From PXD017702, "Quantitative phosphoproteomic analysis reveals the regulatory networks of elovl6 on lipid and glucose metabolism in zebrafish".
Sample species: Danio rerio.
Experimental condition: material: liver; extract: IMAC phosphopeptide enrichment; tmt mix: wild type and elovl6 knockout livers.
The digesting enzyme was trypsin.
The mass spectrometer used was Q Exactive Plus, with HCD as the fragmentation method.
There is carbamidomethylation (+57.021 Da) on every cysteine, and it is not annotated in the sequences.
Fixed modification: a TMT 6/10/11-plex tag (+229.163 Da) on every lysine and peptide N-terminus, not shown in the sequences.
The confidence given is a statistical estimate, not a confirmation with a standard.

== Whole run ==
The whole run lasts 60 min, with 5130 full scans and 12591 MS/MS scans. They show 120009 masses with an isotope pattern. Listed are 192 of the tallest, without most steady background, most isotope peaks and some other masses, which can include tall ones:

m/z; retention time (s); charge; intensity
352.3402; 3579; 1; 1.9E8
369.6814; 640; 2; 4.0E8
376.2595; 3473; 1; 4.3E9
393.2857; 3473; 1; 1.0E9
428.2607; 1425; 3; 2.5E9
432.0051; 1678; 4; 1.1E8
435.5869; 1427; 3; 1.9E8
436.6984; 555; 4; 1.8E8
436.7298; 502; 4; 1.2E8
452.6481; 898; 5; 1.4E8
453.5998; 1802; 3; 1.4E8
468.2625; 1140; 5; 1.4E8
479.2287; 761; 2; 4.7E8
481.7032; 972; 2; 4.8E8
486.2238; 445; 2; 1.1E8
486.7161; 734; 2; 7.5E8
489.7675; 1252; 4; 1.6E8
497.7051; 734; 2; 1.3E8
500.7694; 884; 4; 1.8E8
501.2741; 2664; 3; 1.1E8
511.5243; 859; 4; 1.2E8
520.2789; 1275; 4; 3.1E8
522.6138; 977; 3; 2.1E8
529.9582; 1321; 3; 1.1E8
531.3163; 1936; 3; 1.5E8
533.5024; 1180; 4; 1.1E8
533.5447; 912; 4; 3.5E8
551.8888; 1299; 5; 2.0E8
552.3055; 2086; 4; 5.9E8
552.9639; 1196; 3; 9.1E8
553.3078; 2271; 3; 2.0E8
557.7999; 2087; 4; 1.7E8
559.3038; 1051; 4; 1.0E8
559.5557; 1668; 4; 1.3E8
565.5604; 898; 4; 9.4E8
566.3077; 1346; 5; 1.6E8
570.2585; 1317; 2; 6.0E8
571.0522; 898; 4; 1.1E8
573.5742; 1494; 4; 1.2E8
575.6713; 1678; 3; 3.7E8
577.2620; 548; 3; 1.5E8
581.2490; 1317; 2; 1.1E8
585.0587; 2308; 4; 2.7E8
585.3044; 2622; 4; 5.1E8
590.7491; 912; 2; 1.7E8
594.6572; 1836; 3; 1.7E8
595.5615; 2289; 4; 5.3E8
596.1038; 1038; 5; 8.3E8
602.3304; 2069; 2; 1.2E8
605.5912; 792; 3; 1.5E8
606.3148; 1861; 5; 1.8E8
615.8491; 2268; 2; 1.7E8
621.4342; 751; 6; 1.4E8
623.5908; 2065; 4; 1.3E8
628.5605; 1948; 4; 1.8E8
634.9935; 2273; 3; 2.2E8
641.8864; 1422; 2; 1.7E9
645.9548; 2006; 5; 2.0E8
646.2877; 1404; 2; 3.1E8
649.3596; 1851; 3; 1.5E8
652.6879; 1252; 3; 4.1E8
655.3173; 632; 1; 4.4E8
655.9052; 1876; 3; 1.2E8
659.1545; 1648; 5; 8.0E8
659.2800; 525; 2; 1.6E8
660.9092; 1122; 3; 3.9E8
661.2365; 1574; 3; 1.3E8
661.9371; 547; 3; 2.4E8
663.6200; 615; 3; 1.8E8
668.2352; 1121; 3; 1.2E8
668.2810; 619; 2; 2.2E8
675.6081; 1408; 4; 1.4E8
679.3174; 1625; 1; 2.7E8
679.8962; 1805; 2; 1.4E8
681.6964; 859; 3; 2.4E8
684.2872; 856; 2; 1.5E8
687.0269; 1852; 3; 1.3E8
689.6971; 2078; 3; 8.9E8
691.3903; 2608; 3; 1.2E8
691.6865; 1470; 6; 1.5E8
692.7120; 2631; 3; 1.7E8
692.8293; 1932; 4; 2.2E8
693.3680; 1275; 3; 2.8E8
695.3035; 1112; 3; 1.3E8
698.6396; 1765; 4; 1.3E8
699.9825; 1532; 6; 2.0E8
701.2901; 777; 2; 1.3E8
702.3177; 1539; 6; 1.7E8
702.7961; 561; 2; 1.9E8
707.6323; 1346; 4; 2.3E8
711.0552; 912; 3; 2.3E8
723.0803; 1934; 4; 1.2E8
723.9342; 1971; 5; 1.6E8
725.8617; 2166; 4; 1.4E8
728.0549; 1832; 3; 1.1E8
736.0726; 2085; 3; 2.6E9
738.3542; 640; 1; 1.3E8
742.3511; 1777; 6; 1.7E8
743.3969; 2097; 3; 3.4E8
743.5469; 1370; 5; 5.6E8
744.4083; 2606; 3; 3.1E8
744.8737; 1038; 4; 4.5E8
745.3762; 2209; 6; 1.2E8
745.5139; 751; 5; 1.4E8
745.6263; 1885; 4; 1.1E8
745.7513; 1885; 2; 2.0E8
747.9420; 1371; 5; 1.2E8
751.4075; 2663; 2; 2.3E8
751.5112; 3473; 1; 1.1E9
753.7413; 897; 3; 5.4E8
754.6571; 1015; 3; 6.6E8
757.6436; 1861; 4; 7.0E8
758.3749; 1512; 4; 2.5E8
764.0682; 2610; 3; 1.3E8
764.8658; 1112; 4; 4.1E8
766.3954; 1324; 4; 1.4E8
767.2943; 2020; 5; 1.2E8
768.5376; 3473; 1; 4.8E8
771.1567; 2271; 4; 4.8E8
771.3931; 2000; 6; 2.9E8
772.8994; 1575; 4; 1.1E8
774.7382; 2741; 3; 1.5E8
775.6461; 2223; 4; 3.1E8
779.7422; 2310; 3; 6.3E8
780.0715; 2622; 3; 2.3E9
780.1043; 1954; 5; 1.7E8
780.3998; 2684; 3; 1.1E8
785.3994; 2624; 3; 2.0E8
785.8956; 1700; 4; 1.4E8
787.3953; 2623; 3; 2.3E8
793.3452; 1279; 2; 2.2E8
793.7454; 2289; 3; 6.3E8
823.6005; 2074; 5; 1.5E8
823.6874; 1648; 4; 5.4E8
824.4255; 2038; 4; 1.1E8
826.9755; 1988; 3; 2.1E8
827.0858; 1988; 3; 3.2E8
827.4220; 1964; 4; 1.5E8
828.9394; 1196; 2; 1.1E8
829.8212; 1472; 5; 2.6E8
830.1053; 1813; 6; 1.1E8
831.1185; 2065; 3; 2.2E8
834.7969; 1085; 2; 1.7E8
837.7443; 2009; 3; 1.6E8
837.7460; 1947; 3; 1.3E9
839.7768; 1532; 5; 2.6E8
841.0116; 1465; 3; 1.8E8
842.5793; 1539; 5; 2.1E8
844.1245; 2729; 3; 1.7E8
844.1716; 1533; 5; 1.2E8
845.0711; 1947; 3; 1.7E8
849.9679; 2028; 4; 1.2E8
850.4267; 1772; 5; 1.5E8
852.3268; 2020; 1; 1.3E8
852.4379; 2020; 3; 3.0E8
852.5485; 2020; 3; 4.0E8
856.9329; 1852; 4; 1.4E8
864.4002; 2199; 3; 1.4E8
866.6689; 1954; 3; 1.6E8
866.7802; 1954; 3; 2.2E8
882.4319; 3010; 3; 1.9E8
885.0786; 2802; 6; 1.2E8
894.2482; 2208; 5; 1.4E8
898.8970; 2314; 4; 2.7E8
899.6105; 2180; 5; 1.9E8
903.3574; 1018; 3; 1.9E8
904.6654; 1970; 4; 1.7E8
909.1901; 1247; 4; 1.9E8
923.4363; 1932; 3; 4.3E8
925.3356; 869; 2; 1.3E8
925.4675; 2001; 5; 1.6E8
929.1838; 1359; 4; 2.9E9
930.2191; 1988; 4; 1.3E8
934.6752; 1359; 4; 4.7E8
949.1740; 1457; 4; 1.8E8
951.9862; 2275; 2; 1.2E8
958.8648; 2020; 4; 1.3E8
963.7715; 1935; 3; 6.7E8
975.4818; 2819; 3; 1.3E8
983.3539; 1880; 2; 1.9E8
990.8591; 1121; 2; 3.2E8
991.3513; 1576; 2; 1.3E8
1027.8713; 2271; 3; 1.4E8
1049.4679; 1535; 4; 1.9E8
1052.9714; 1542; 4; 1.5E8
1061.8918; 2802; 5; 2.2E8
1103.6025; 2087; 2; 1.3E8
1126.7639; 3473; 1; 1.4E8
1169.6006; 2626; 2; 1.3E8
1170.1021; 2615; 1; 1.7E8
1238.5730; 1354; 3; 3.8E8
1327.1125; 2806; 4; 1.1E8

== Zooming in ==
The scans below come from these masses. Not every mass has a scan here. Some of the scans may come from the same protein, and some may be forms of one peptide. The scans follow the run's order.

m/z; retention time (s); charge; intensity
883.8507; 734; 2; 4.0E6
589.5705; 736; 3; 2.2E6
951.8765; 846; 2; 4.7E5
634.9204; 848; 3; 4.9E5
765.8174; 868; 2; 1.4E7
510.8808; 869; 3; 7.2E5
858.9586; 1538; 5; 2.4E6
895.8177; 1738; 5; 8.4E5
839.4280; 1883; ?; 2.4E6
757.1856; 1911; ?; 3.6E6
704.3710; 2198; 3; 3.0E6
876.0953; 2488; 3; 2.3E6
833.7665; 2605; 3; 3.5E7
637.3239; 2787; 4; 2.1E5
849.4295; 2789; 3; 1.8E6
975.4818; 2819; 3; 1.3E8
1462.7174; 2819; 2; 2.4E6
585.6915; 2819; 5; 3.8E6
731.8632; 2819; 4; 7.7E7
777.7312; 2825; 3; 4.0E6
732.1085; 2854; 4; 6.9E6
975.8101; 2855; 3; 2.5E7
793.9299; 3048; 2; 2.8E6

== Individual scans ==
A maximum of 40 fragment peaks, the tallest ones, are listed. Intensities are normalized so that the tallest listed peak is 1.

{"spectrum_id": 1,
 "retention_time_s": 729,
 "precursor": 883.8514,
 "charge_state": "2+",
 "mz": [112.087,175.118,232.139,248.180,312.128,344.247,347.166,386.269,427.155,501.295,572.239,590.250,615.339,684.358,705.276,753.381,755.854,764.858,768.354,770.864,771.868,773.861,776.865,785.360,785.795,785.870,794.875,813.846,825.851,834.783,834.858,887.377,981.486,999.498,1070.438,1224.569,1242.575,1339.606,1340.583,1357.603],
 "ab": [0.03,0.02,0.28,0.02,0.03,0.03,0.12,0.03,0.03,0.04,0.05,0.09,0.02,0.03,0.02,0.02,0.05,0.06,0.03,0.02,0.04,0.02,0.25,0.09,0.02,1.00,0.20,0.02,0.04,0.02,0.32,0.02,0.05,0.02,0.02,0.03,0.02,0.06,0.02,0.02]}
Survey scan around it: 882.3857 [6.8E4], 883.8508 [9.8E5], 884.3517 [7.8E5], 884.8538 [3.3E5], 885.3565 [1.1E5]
Top candidate: RDNS(ph)S(ph)LDQDDGR [confident]
Peak labels: 112.087 R-NH3 immonium, 175.118 y1, 232.139 y2, 347.166 y3, 386.269 b1, 501.295 b2, 572.239 y5-H2O, 590.250 y5, 615.339 b3, 684.358 b4-H3PO4, 705.276 y6, 834.858 p-H3PO4^2, 887.377 y8-H3PO4

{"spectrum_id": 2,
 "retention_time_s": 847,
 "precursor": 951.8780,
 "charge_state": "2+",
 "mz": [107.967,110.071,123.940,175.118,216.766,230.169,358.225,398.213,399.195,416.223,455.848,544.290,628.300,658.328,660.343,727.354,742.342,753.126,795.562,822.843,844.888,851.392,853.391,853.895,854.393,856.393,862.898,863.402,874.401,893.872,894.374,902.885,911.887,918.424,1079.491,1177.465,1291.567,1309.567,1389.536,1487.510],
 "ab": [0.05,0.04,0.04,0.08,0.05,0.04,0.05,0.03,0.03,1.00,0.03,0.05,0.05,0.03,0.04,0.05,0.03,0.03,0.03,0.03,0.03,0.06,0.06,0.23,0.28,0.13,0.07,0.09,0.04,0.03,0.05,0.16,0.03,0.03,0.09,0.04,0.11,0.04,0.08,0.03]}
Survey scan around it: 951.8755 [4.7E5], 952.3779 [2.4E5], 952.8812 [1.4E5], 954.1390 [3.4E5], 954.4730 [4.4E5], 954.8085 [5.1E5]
Top candidate: QGENS(ph)EPGS(ph)PDPGSR [confident]
Peak labels: 175.118 y1, 230.169 whole tag, 358.225 b1, 398.213 y4-H2O, 399.195 y4-NH3, 416.223 y4, 544.290 b3, 628.300 y6, 658.328 b4, 727.354 b5-H3PO4, 851.392 y9-H3PO4, 856.393 b6-H3PO4, 902.885 p-H3PO4^2, 1177.465 b9-H3PO4, 1389.536 b11-H3PO4, 1487.510 b11

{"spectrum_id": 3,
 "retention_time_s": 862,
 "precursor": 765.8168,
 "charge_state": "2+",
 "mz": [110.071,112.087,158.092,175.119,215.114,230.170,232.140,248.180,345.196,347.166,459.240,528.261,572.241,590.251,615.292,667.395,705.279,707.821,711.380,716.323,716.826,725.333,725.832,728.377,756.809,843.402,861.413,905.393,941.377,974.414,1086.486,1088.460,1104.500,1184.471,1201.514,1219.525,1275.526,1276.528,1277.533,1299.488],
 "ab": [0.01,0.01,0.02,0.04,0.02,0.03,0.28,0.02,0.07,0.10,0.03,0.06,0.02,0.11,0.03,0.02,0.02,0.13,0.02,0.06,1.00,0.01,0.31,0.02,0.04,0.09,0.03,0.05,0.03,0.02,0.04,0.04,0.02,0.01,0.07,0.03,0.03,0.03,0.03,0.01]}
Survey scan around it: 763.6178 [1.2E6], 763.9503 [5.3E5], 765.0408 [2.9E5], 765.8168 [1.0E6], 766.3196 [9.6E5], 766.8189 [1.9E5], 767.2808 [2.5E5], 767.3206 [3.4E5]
Relative to scan 1, the neutral mass is about 236.07 Da lighter. The peaks in common include scan 1's y1, y2, y3, y5 and y6.
Top candidate: DNS(ph)SLDQDDGR [confident]
Peak labels: 112.087 R-NH3 immonium, 158.092 y1-NH3, 175.119 y1, 215.114 y2-NH3, 230.170 whole tag, 232.140 y2, 345.196 b1, 347.166 y3, 459.240 b2, 528.261 b3-H3PO4, 572.241 y5-H2O, 590.251 y5, 615.292 b4-H3PO4, 705.279 y6, 716.826 p-H3PO4^2, 728.377 b5-H3PO4, 756.809 p-H2O^2, 843.402 b6-H3PO4, 905.393 y8, 941.377 b6, 974.414 y9-H3PO4, 1086.486 b8-H3PO4, 1088.460 y10-H3PO4, 1184.471 b8, 1201.514 b9-H3PO4, 1299.488 b9

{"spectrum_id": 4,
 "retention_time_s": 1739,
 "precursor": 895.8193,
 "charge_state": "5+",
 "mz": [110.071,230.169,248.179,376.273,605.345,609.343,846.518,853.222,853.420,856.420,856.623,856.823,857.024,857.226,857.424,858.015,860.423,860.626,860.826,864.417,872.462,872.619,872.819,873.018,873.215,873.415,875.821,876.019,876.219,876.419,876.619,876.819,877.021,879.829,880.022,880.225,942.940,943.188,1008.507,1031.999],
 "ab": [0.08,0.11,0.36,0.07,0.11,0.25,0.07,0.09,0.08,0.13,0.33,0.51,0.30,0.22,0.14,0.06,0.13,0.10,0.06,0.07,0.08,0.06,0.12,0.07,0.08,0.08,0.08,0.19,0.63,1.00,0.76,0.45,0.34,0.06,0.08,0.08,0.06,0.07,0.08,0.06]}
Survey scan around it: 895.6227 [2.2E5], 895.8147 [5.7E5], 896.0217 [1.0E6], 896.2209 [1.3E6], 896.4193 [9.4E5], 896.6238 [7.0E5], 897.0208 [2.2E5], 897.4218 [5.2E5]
Top candidate: unidentified

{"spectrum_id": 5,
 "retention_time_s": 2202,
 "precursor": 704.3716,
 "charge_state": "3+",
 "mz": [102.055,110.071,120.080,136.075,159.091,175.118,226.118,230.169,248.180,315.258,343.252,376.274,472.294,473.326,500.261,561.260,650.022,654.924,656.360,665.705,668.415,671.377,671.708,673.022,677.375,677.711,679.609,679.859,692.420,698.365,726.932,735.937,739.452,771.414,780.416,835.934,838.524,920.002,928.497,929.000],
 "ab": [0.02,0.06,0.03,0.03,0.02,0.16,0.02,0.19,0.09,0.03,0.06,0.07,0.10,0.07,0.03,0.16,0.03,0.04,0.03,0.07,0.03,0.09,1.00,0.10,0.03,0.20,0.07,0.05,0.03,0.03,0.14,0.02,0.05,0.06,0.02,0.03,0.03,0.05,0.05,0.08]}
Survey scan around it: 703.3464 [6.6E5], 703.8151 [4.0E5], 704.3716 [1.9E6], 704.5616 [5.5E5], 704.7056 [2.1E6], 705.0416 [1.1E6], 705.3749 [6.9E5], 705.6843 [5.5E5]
Top candidate: IEPVAVMGKS(ph)PSSDR [confident]
Peak labels: 102.055 E immonium, 175.118 y1, 230.169 whole tag, 315.258 a1, 343.252 b1, 472.294 b2, 561.260 y5, 668.415 b4, 671.708 p-H3PO4^3, 692.420 b9^2, 698.365 p-H2O^3, 726.932 b10-H3PO4^2, 739.452 b5, 771.414 y13-H3PO4^2, 835.934 y14-H3PO4^2, 838.524 b6, 920.002 b14-H3PO4^2

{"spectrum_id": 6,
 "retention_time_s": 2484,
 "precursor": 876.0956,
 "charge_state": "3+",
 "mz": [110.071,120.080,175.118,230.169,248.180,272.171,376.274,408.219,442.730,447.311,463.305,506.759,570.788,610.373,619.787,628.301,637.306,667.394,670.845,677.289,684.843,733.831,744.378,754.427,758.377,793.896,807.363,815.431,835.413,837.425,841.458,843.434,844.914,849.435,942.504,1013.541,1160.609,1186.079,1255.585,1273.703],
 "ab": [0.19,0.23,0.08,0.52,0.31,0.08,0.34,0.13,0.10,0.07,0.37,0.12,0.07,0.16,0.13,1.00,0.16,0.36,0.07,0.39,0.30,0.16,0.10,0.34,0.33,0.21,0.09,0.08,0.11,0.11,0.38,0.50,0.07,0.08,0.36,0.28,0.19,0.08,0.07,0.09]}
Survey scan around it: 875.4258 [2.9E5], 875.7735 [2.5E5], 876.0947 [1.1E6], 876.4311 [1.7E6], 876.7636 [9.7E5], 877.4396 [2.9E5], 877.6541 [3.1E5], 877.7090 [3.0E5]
Top candidate: NRWES(ph)QQDIFATSSGFSK [confident]
Peak labels: 120.080 F immonium, 230.169 whole tag, 376.274 y1, 408.219 b4^2, 442.730 b5-H3PO4^2, 463.305 y2, 506.759 b6-H3PO4^2, 570.788 b7-H3PO4^2, 610.373 y3, 628.301 b8-H3PO4^2, 667.394 y4, 677.289 b8^2, 684.843 b9-H3PO4^2, 733.831 b9^2, 754.427 y5, 758.377 b10-H3PO4^2, 793.896 b11-H3PO4^2, 807.363 b10^2, 815.431 b4, 841.458 y6, 843.434 p-H3PO4^3, 942.504 y7, 1013.541 y8, 1160.609 y9, 1255.585 b8-H3PO4, 1273.703 y10

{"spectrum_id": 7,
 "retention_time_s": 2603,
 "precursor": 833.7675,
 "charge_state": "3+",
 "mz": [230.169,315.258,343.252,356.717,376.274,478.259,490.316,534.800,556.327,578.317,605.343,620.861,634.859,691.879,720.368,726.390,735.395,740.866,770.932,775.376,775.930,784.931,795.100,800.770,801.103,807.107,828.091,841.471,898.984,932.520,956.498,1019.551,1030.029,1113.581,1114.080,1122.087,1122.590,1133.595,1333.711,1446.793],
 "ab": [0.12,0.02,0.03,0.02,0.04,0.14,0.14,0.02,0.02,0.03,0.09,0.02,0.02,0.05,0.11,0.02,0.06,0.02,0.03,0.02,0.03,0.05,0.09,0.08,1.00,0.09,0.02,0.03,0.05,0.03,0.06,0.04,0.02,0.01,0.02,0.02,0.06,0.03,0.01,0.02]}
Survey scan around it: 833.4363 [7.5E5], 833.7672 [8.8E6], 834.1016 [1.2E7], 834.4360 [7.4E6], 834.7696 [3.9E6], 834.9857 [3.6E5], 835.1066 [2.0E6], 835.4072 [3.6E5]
Top candidate: LSGS(ph)RQDLSLNSVLDDNK [possible]; else LS(ph)GSRQDLSLNSVLDDNK [possible]
Peak labels (top candidate): 230.169 whole tag, 315.258 a1, 343.252 b1, 356.717 b5-H3PO4^2, 376.274 y1, 478.259 b7-H3PO4^2, 490.316 y2, 534.800 b8-H3PO4^2, 556.327 b4-H3PO4, 578.317 b9-H3PO4^2, 605.343 y3, 634.859 b10-H3PO4^2, 691.879 b11-H3PO4^2, 720.368 y4, 735.395 b12-H3PO4^2, 740.866 b11^2, 775.376 b12-H2O^2, 784.931 b13-H3PO4^2, 801.103 p-H3PO4^3, 828.091 p-NH3^3, 841.471 b14-H3PO4^2, 898.984 b15-H3PO4^2, 932.520 y6, 956.498 b16-H3PO4^2, 1019.551 y7, 1030.029 y17-H3PO4^2, 1133.595 y8, 1333.711 y10, 1446.793 y11

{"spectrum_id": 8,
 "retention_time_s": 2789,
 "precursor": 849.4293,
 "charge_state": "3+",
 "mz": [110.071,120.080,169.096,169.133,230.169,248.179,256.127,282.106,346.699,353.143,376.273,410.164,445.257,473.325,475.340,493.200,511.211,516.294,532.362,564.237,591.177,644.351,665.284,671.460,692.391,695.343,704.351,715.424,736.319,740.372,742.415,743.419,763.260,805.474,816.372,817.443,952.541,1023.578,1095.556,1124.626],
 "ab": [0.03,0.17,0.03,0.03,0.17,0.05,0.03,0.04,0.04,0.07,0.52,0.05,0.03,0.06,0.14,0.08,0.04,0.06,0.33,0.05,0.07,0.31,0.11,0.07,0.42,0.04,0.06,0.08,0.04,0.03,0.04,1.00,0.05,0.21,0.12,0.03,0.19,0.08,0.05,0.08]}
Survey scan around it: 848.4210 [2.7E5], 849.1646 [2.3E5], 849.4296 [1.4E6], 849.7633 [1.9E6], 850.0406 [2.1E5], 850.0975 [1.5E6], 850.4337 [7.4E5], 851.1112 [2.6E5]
Top candidate: TNAQVPDS(ph)AGTATAFLCGVK [probable]; else TNAQVPDSAGT(ph)ATAFLCGVK [unlikely]
Peak labels (top candidate): 120.080 F immonium, 230.169 whole tag, 346.699 y4^2, 376.273 y1, 445.257 b2, 475.340 y2, 516.294 b3, 532.362 y3, 644.351 b4, 692.391 y4, 715.424 a5, 743.419 b5, 805.474 y5, 952.541 y6, 1023.578 y7, 1095.556 b9-H3PO4, 1124.626 y8

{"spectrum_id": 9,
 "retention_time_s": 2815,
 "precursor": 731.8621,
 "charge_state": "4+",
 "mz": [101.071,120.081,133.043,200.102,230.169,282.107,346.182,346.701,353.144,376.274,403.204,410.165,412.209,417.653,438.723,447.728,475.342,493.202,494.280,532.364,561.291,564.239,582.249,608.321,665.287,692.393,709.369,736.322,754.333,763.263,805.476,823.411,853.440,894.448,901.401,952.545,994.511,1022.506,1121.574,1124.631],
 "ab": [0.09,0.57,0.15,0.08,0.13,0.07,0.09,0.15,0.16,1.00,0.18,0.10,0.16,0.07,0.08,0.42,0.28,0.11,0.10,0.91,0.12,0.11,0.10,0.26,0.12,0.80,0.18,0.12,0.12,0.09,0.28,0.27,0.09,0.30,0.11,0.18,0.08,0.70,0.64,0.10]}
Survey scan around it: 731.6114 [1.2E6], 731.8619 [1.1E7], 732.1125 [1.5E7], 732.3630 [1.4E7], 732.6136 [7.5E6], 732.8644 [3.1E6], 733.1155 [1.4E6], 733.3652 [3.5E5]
Relative to scan 8, the neutral mass is about 378.15 Da heavier. Recurring here: scan 8's y1, y2, y3, y4, y4^2, y5, y6 and y8. Moved by the same mass: scan 8's b2 to 823.411 (b5 here), b3 to 894.448 (b6 here), b4 to 1022.506 (b7 here), b5 to 1121.574 (b8 here).
Top candidate: TYNTNAQVPDS(ph)AGTATAFLCGVK [likely]; else TYNTNAQVPDSAGT(ph)ATAFLCGVK [unlikely]
Peak labels (top candidate): 101.071 Q immonium, 120.081 F immonium, 133.043 C(cam) immonium, 200.102 int. AQ, 230.169 whole tag, 346.701 y4^2, 376.274 y1, 475.342 y2, 493.202 int. YNTN, 494.280 b2, 532.364 y3, 608.321 b3, 692.393 y4, 709.369 b4, 805.476 y5, 823.411 b5, 853.440 y15-H3PO4^2, 894.448 b6, 952.545 y6, 994.511 a7, 1022.506 b7, 1121.574 b8, 1124.631 y8

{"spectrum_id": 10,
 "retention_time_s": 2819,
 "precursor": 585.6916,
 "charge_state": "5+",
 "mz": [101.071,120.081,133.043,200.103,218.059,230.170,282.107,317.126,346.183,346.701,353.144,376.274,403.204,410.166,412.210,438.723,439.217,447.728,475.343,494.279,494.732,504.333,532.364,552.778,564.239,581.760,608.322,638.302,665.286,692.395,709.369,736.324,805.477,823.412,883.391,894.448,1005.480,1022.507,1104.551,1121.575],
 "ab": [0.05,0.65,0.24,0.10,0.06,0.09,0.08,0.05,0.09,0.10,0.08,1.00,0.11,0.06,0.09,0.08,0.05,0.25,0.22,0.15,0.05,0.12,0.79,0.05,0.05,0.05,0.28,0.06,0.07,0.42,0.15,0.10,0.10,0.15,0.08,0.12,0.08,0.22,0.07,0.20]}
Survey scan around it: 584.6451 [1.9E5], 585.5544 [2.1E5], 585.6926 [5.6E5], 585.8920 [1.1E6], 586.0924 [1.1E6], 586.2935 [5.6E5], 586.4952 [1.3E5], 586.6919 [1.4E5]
Compared with scan 8, the neutral mass is about 378.16 Da heavier. The peaks in common include that scan's y1, y2, y3, y4, y4^2 and y5. Shifted by that mass: that scan's b2 to 823.412 (b5 here), b3 to 894.448 (b6 here), b4 to 1022.507 (b7 here), b5 to 1121.575 (b8 here).
Top candidate: TYNTNAQVPDS(ph)AGTATAFLCGVK [possible]; else TYNTNAQVPDSAGTAT(ph)AFLCGVK [unlikely]; else TYNTNAQVPDSAGT(ph)ATAFLCGVK [unlikely]
Peak labels (top candidate): 101.071 Q immonium, 120.081 F immonium, 133.043 C(cam) immonium, 200.103 int. AQ, 218.059 int. CG, 230.170 whole tag, 317.126 int. CGV, 346.701 y4^2, 376.274 y1, 475.343 y2, 494.279 b2, 532.364 y3, 608.322 b3, 692.395 y4, 709.369 b4, 805.477 y5, 823.412 b5, 894.448 b6, 1005.480 b7-NH3, 1022.507 b7, 1104.551 b8-NH3, 1121.575 b8

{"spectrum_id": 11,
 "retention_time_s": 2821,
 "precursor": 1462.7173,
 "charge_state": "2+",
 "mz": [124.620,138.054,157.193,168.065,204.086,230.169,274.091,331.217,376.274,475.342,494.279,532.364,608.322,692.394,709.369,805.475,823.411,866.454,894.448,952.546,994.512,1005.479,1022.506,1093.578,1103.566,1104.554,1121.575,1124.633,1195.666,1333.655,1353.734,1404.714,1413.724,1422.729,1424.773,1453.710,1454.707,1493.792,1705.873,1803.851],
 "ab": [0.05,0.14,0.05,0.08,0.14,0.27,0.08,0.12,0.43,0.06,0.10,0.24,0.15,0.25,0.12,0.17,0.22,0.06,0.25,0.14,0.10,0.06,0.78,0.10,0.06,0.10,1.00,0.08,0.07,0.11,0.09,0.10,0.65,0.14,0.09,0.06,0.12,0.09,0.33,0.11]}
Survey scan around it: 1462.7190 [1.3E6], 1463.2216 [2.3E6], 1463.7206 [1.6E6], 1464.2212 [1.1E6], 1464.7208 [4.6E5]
Compared with scan 8, this peptide measures about 378.15 Da heavier. Shared peaks include that scan's y1, y2, y3, y4, y5, y6 and y8. Shifted by that mass: scan 8's b2 to 823.411 (b5 here), b3 to 894.448 (b6 here), b4 to 1022.506 (b7 here), b5 to 1121.575 (b8 here).
Top candidate: TYNTNAQVPDS(ph)AGTATAFLCGVK [confident]
Peak labels: 230.169 whole tag, 331.217 b1, 376.274 y1, 475.342 y2, 494.279 b2, 532.364 y3, 608.322 b3, 692.394 y4, 709.369 b4, 805.475 y5, 823.411 b5, 866.454 a6, 894.448 b6, 952.546 y6, 994.512 a7, 1005.479 b7-NH3, 1022.506 b7, 1093.578 a8, 1103.566 b8-H2O, 1104.554 b8-NH3, 1121.575 b8, 1124.633 y8, 1195.666 y9, 1333.655 b10, 1353.734 y11, 1413.724 p-H3PO4^2, 1424.773 y12, 1453.710 p-H2O^2, 1493.792 y13-H3PO4, 1705.873 y15-H3PO4, 1803.851 y15

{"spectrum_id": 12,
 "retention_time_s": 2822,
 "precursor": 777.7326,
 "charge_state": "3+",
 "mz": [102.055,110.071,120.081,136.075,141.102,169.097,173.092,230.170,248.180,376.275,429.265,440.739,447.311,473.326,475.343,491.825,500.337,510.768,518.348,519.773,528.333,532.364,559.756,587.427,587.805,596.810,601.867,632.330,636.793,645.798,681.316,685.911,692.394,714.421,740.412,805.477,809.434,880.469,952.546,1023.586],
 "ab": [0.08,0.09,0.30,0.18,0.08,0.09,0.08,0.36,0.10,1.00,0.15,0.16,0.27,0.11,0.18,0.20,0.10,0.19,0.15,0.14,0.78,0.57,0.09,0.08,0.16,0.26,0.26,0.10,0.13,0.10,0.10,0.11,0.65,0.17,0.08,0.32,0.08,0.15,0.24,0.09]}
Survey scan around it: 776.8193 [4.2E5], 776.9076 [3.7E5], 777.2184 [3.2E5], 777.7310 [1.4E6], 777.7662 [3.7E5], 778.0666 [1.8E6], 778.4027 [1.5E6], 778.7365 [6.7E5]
Compared with scan 8, the neutral mass is about 215.09 Da lighter. The peaks in common include scan 8's y1, y2, y3, y4, y5, y6 and y7. Shifted by that mass: scan 8's b4 to 429.265 (b2 here), b5 to 528.333 (b3 here).
Top candidate: AQVPDS(ph)AGTATAFLCGVK [confident]
Peak labels: 120.081 F immonium, 173.092 int. TA, 230.170 whole tag, 376.275 y1, 429.265 b2, 475.343 y2, 500.337 a3, 528.333 b3, 532.364 y3, 692.394 y4, 740.412 b5, 805.477 y5, 809.434 b6-H3PO4, 880.469 b7-H3PO4, 952.546 y6, 1023.586 y7

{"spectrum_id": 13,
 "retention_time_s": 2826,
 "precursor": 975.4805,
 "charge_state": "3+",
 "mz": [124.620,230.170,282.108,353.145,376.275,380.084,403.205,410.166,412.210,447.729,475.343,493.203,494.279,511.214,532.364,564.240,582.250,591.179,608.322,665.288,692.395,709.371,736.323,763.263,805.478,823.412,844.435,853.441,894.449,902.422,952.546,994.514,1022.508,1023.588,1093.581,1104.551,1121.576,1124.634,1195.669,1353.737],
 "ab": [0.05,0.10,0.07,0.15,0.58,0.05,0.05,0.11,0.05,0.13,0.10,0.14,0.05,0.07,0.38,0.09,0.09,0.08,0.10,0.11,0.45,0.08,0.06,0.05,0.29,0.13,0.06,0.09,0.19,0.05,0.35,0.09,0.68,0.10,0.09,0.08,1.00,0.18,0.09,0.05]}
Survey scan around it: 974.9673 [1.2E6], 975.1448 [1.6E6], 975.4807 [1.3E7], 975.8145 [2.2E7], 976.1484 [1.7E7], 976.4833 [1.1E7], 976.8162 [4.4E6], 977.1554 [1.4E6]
The same neutral mass as scan 11, at another charge and at about the same time. The peaks in common include that scan's y2, y3, y4, y5, y6, y8, y9 and y11.
Top candidate: TYNTNAQVPDS(ph)AGTATAFLCGVK [probable]
Peak labels: 230.170 whole tag, 376.275 y1, 380.084 int. PDS(ph), 475.343 y2, 493.203 int. YNTN, 494.279 b2, 532.364 y3, 608.322 b3, 692.395 y4, 709.371 b4, 805.478 y5, 823.412 b5, 853.441 y15-H3PO4^2, 894.449 b6, 902.422 y15^2, 952.546 y6, 994.514 a7, 1022.508 b7, 1023.588 y7, 1093.581 a8, 1104.551 b8-NH3, 1121.576 b8, 1124.634 y8, 1195.669 y9, 1353.737 y11

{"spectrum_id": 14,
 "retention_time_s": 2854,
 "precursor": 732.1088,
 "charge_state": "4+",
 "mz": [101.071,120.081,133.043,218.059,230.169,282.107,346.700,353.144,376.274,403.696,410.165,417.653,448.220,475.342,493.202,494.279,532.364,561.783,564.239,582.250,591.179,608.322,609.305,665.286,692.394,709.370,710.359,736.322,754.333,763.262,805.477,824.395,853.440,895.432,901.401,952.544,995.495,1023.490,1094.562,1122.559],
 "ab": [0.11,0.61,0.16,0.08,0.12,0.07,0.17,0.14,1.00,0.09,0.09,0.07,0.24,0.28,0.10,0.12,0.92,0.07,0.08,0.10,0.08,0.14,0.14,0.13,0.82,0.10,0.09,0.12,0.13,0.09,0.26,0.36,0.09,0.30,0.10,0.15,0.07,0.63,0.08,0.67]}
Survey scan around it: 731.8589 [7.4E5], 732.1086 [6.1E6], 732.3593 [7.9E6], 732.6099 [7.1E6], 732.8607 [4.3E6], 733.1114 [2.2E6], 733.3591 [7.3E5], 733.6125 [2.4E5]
Compared with scan 11, this peptide measures about 0.99 Da heavier. The peaks in common include scan 11's b3, b4, y1, y2, y3, y4, y5 and y6. Moved by the same mass: scan 11's b5 to 824.395, b6 to 895.432, b7 to 1023.490, b8 to 1122.559.
Top candidate: TYNTN(deam)AQVPDS(ph)AGTATAFLCGVK [likely]; else TYN(deam)TNAQVPDS(ph)AGTATAFLCGVK [unlikely]
Peak labels (top candidate): 101.071 Q immonium, 120.081 F immonium, 133.043 C(cam) immonium, 218.059 int. CG, 230.169 whole tag, 346.700 y4^2, 376.274 y1, 475.342 y2, 494.279 b2, 532.364 y3, 608.322 b3, 692.394 y4, 709.370 b4, 805.477 y5, 824.395 b5, 853.440 y15-H3PO4^2, 895.432 b6, 952.544 y6, 995.495 a7, 1023.490 b7, 1094.562 a8, 1122.559 b8

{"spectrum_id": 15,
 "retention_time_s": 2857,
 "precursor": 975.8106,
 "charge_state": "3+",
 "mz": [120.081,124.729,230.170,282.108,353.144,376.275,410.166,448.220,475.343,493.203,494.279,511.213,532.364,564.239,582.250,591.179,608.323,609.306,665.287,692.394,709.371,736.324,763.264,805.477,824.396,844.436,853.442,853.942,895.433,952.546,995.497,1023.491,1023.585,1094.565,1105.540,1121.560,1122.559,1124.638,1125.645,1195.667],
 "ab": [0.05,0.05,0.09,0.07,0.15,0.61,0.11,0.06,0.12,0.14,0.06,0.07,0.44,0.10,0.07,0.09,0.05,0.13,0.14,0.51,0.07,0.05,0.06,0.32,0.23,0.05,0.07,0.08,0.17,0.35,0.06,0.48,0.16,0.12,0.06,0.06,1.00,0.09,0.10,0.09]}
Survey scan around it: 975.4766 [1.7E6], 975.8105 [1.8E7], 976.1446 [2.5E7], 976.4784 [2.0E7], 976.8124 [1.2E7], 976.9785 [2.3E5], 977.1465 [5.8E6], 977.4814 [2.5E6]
Compared with scan 11, the neutral mass is about 0.99 Da heavier. The peaks in common include that scan's y1, y2, y3, y4, y5, y6, y8 and y9. Moved by the same mass: that scan's b5 to 824.396, b6 to 895.433, b7 to 1023.491, b8 to 1122.559.
Top candidate: TYNTN(deam)AQVPDS(ph)AGTATAFLCGVK [likely]; else TYN(deam)TNAQVPDS(ph)AGTATAFLCGVK [unlikely]
Peak labels (top candidate): 120.081 F immonium, 230.170 whole tag, 376.275 y1, 475.343 y2, 494.279 b2, 532.364 y3, 608.323 b3, 692.394 y4, 709.371 b4, 805.477 y5, 824.396 b5, 853.442 y15-H3PO4^2, 853.942 y15-H3PO4^2 iso1, 895.433 b6, 952.546 y6, 995.497 a7, 1023.491 b7, 1023.585 y7, 1094.565 a8, 1105.540 b8-NH3, 1122.559 b8, 1124.638 y8, 1125.645 y8 iso1, 1195.667 y9

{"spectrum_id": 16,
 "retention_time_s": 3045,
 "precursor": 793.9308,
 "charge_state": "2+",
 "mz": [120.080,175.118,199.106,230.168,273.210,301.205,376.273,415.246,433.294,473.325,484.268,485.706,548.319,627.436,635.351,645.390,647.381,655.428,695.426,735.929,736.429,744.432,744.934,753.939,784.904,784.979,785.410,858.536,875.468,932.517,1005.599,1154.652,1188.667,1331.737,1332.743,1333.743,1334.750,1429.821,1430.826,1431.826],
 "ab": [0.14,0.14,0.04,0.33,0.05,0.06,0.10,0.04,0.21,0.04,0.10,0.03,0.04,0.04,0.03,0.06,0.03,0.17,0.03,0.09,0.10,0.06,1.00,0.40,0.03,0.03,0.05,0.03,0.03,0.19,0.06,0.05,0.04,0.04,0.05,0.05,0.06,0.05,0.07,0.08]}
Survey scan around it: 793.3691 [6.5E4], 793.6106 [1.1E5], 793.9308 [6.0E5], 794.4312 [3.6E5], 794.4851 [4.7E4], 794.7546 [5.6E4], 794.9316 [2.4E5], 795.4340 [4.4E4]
Top candidate: ANS(ph)FSGISLLIR [probable]
Peak labels: 120.080 F immonium, 175.118 y1, 230.168 whole tag, 273.210 a1, 301.205 b1, 415.246 b2, 484.268 b3-H3PO4, 744.934 p-H3PO4^2, 785.410 p-NH3^2, 858.536 y8, 1005.599 y9, 1188.667 y11-H3PO4

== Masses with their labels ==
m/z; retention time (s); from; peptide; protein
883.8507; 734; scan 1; RDNS(ph)S(ph)LDQDDGR; r3hdm1
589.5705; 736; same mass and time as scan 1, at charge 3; RDNS(ph)S(ph)LDQDDGR; r3hdm1
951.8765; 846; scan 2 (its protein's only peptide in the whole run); QGENS(ph)EPGS(ph)PDPGSR; ppp1r9ba (rests on one peptide)
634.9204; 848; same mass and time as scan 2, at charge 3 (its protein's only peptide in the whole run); QGENS(ph)EPGS(ph)PDPGSR; ppp1r9ba (rests on one peptide)
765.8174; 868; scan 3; DNS(ph)SLDQDDGR; r3hdm1
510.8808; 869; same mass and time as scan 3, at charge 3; DNS(ph)SLDQDDGR; r3hdm1
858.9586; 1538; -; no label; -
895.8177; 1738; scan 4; no label; -
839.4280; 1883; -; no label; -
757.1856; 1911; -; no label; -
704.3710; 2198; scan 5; IEPVAVMGKS(ph)PSSDR; kif13ba
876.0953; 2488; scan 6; NRWES(ph)QQDIFATSSGFSK; kif13ba
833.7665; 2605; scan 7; LSGS(ph)RQDLSLNSVLDDNK (site uncertain); kif13ba
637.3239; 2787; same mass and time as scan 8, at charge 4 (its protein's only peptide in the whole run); TNAQVPDS(ph)AGTATAFLCGVK (site uncertain); alpl (rests on one peptide)
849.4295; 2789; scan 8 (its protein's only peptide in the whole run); TNAQVPDS(ph)AGTATAFLCGVK (site uncertain); alpl (rests on one peptide)
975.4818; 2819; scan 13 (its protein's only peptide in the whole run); TYNTNAQVPDS(ph)AGTATAFLCGVK; alpl (rests on one peptide)
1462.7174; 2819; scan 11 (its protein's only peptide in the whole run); TYNTNAQVPDS(ph)AGTATAFLCGVK; alpl (rests on one peptide)
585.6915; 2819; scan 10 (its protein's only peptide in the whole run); TYNTNAQVPDS(ph)AGTATAFLCGVK (site uncertain); alpl (rests on one peptide)
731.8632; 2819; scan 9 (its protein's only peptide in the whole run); TYNTNAQVPDS(ph)AGTATAFLCGVK (site uncertain); alpl (rests on one peptide)
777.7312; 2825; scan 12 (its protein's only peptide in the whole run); AQVPDS(ph)AGTATAFLCGVK; alpl (rests on one peptide)
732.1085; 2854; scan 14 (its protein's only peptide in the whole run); TYNTN(deam)AQVPDS(ph)AGTATAFLCGVK (uncertain); alpl (rests on one peptide)
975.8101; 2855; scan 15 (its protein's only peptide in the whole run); TYNTN(deam)AQVPDS(ph)AGTATAFLCGVK (uncertain); alpl (rests on one peptide)
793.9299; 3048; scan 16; ANS(ph)FSGISLLIR; r3hdm1

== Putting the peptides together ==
- Scans 1, 3 and 16: 3 peptides of R3H domain-containing protein 1 isoform X1 (r3hdm1, A0AC58IGU8). These scans cover residues 265-276 and 381-392 of its 1142 residues.
- Scans 5, 6 and 7: 3 peptides of Kinesin-like protein KIF13B isoform X1 (kif13ba, A0A8M2BH26). These scans cover residues 1407-1442 and 1527-1541 of its 1822 residues.
- Scans 8, 9, 10, 11, 12, 13, 14 and 15: 3 peptides of Alkaline phosphatase (alpl, F1Q5B5). These scans cover residues 137-159 of its 561 residues.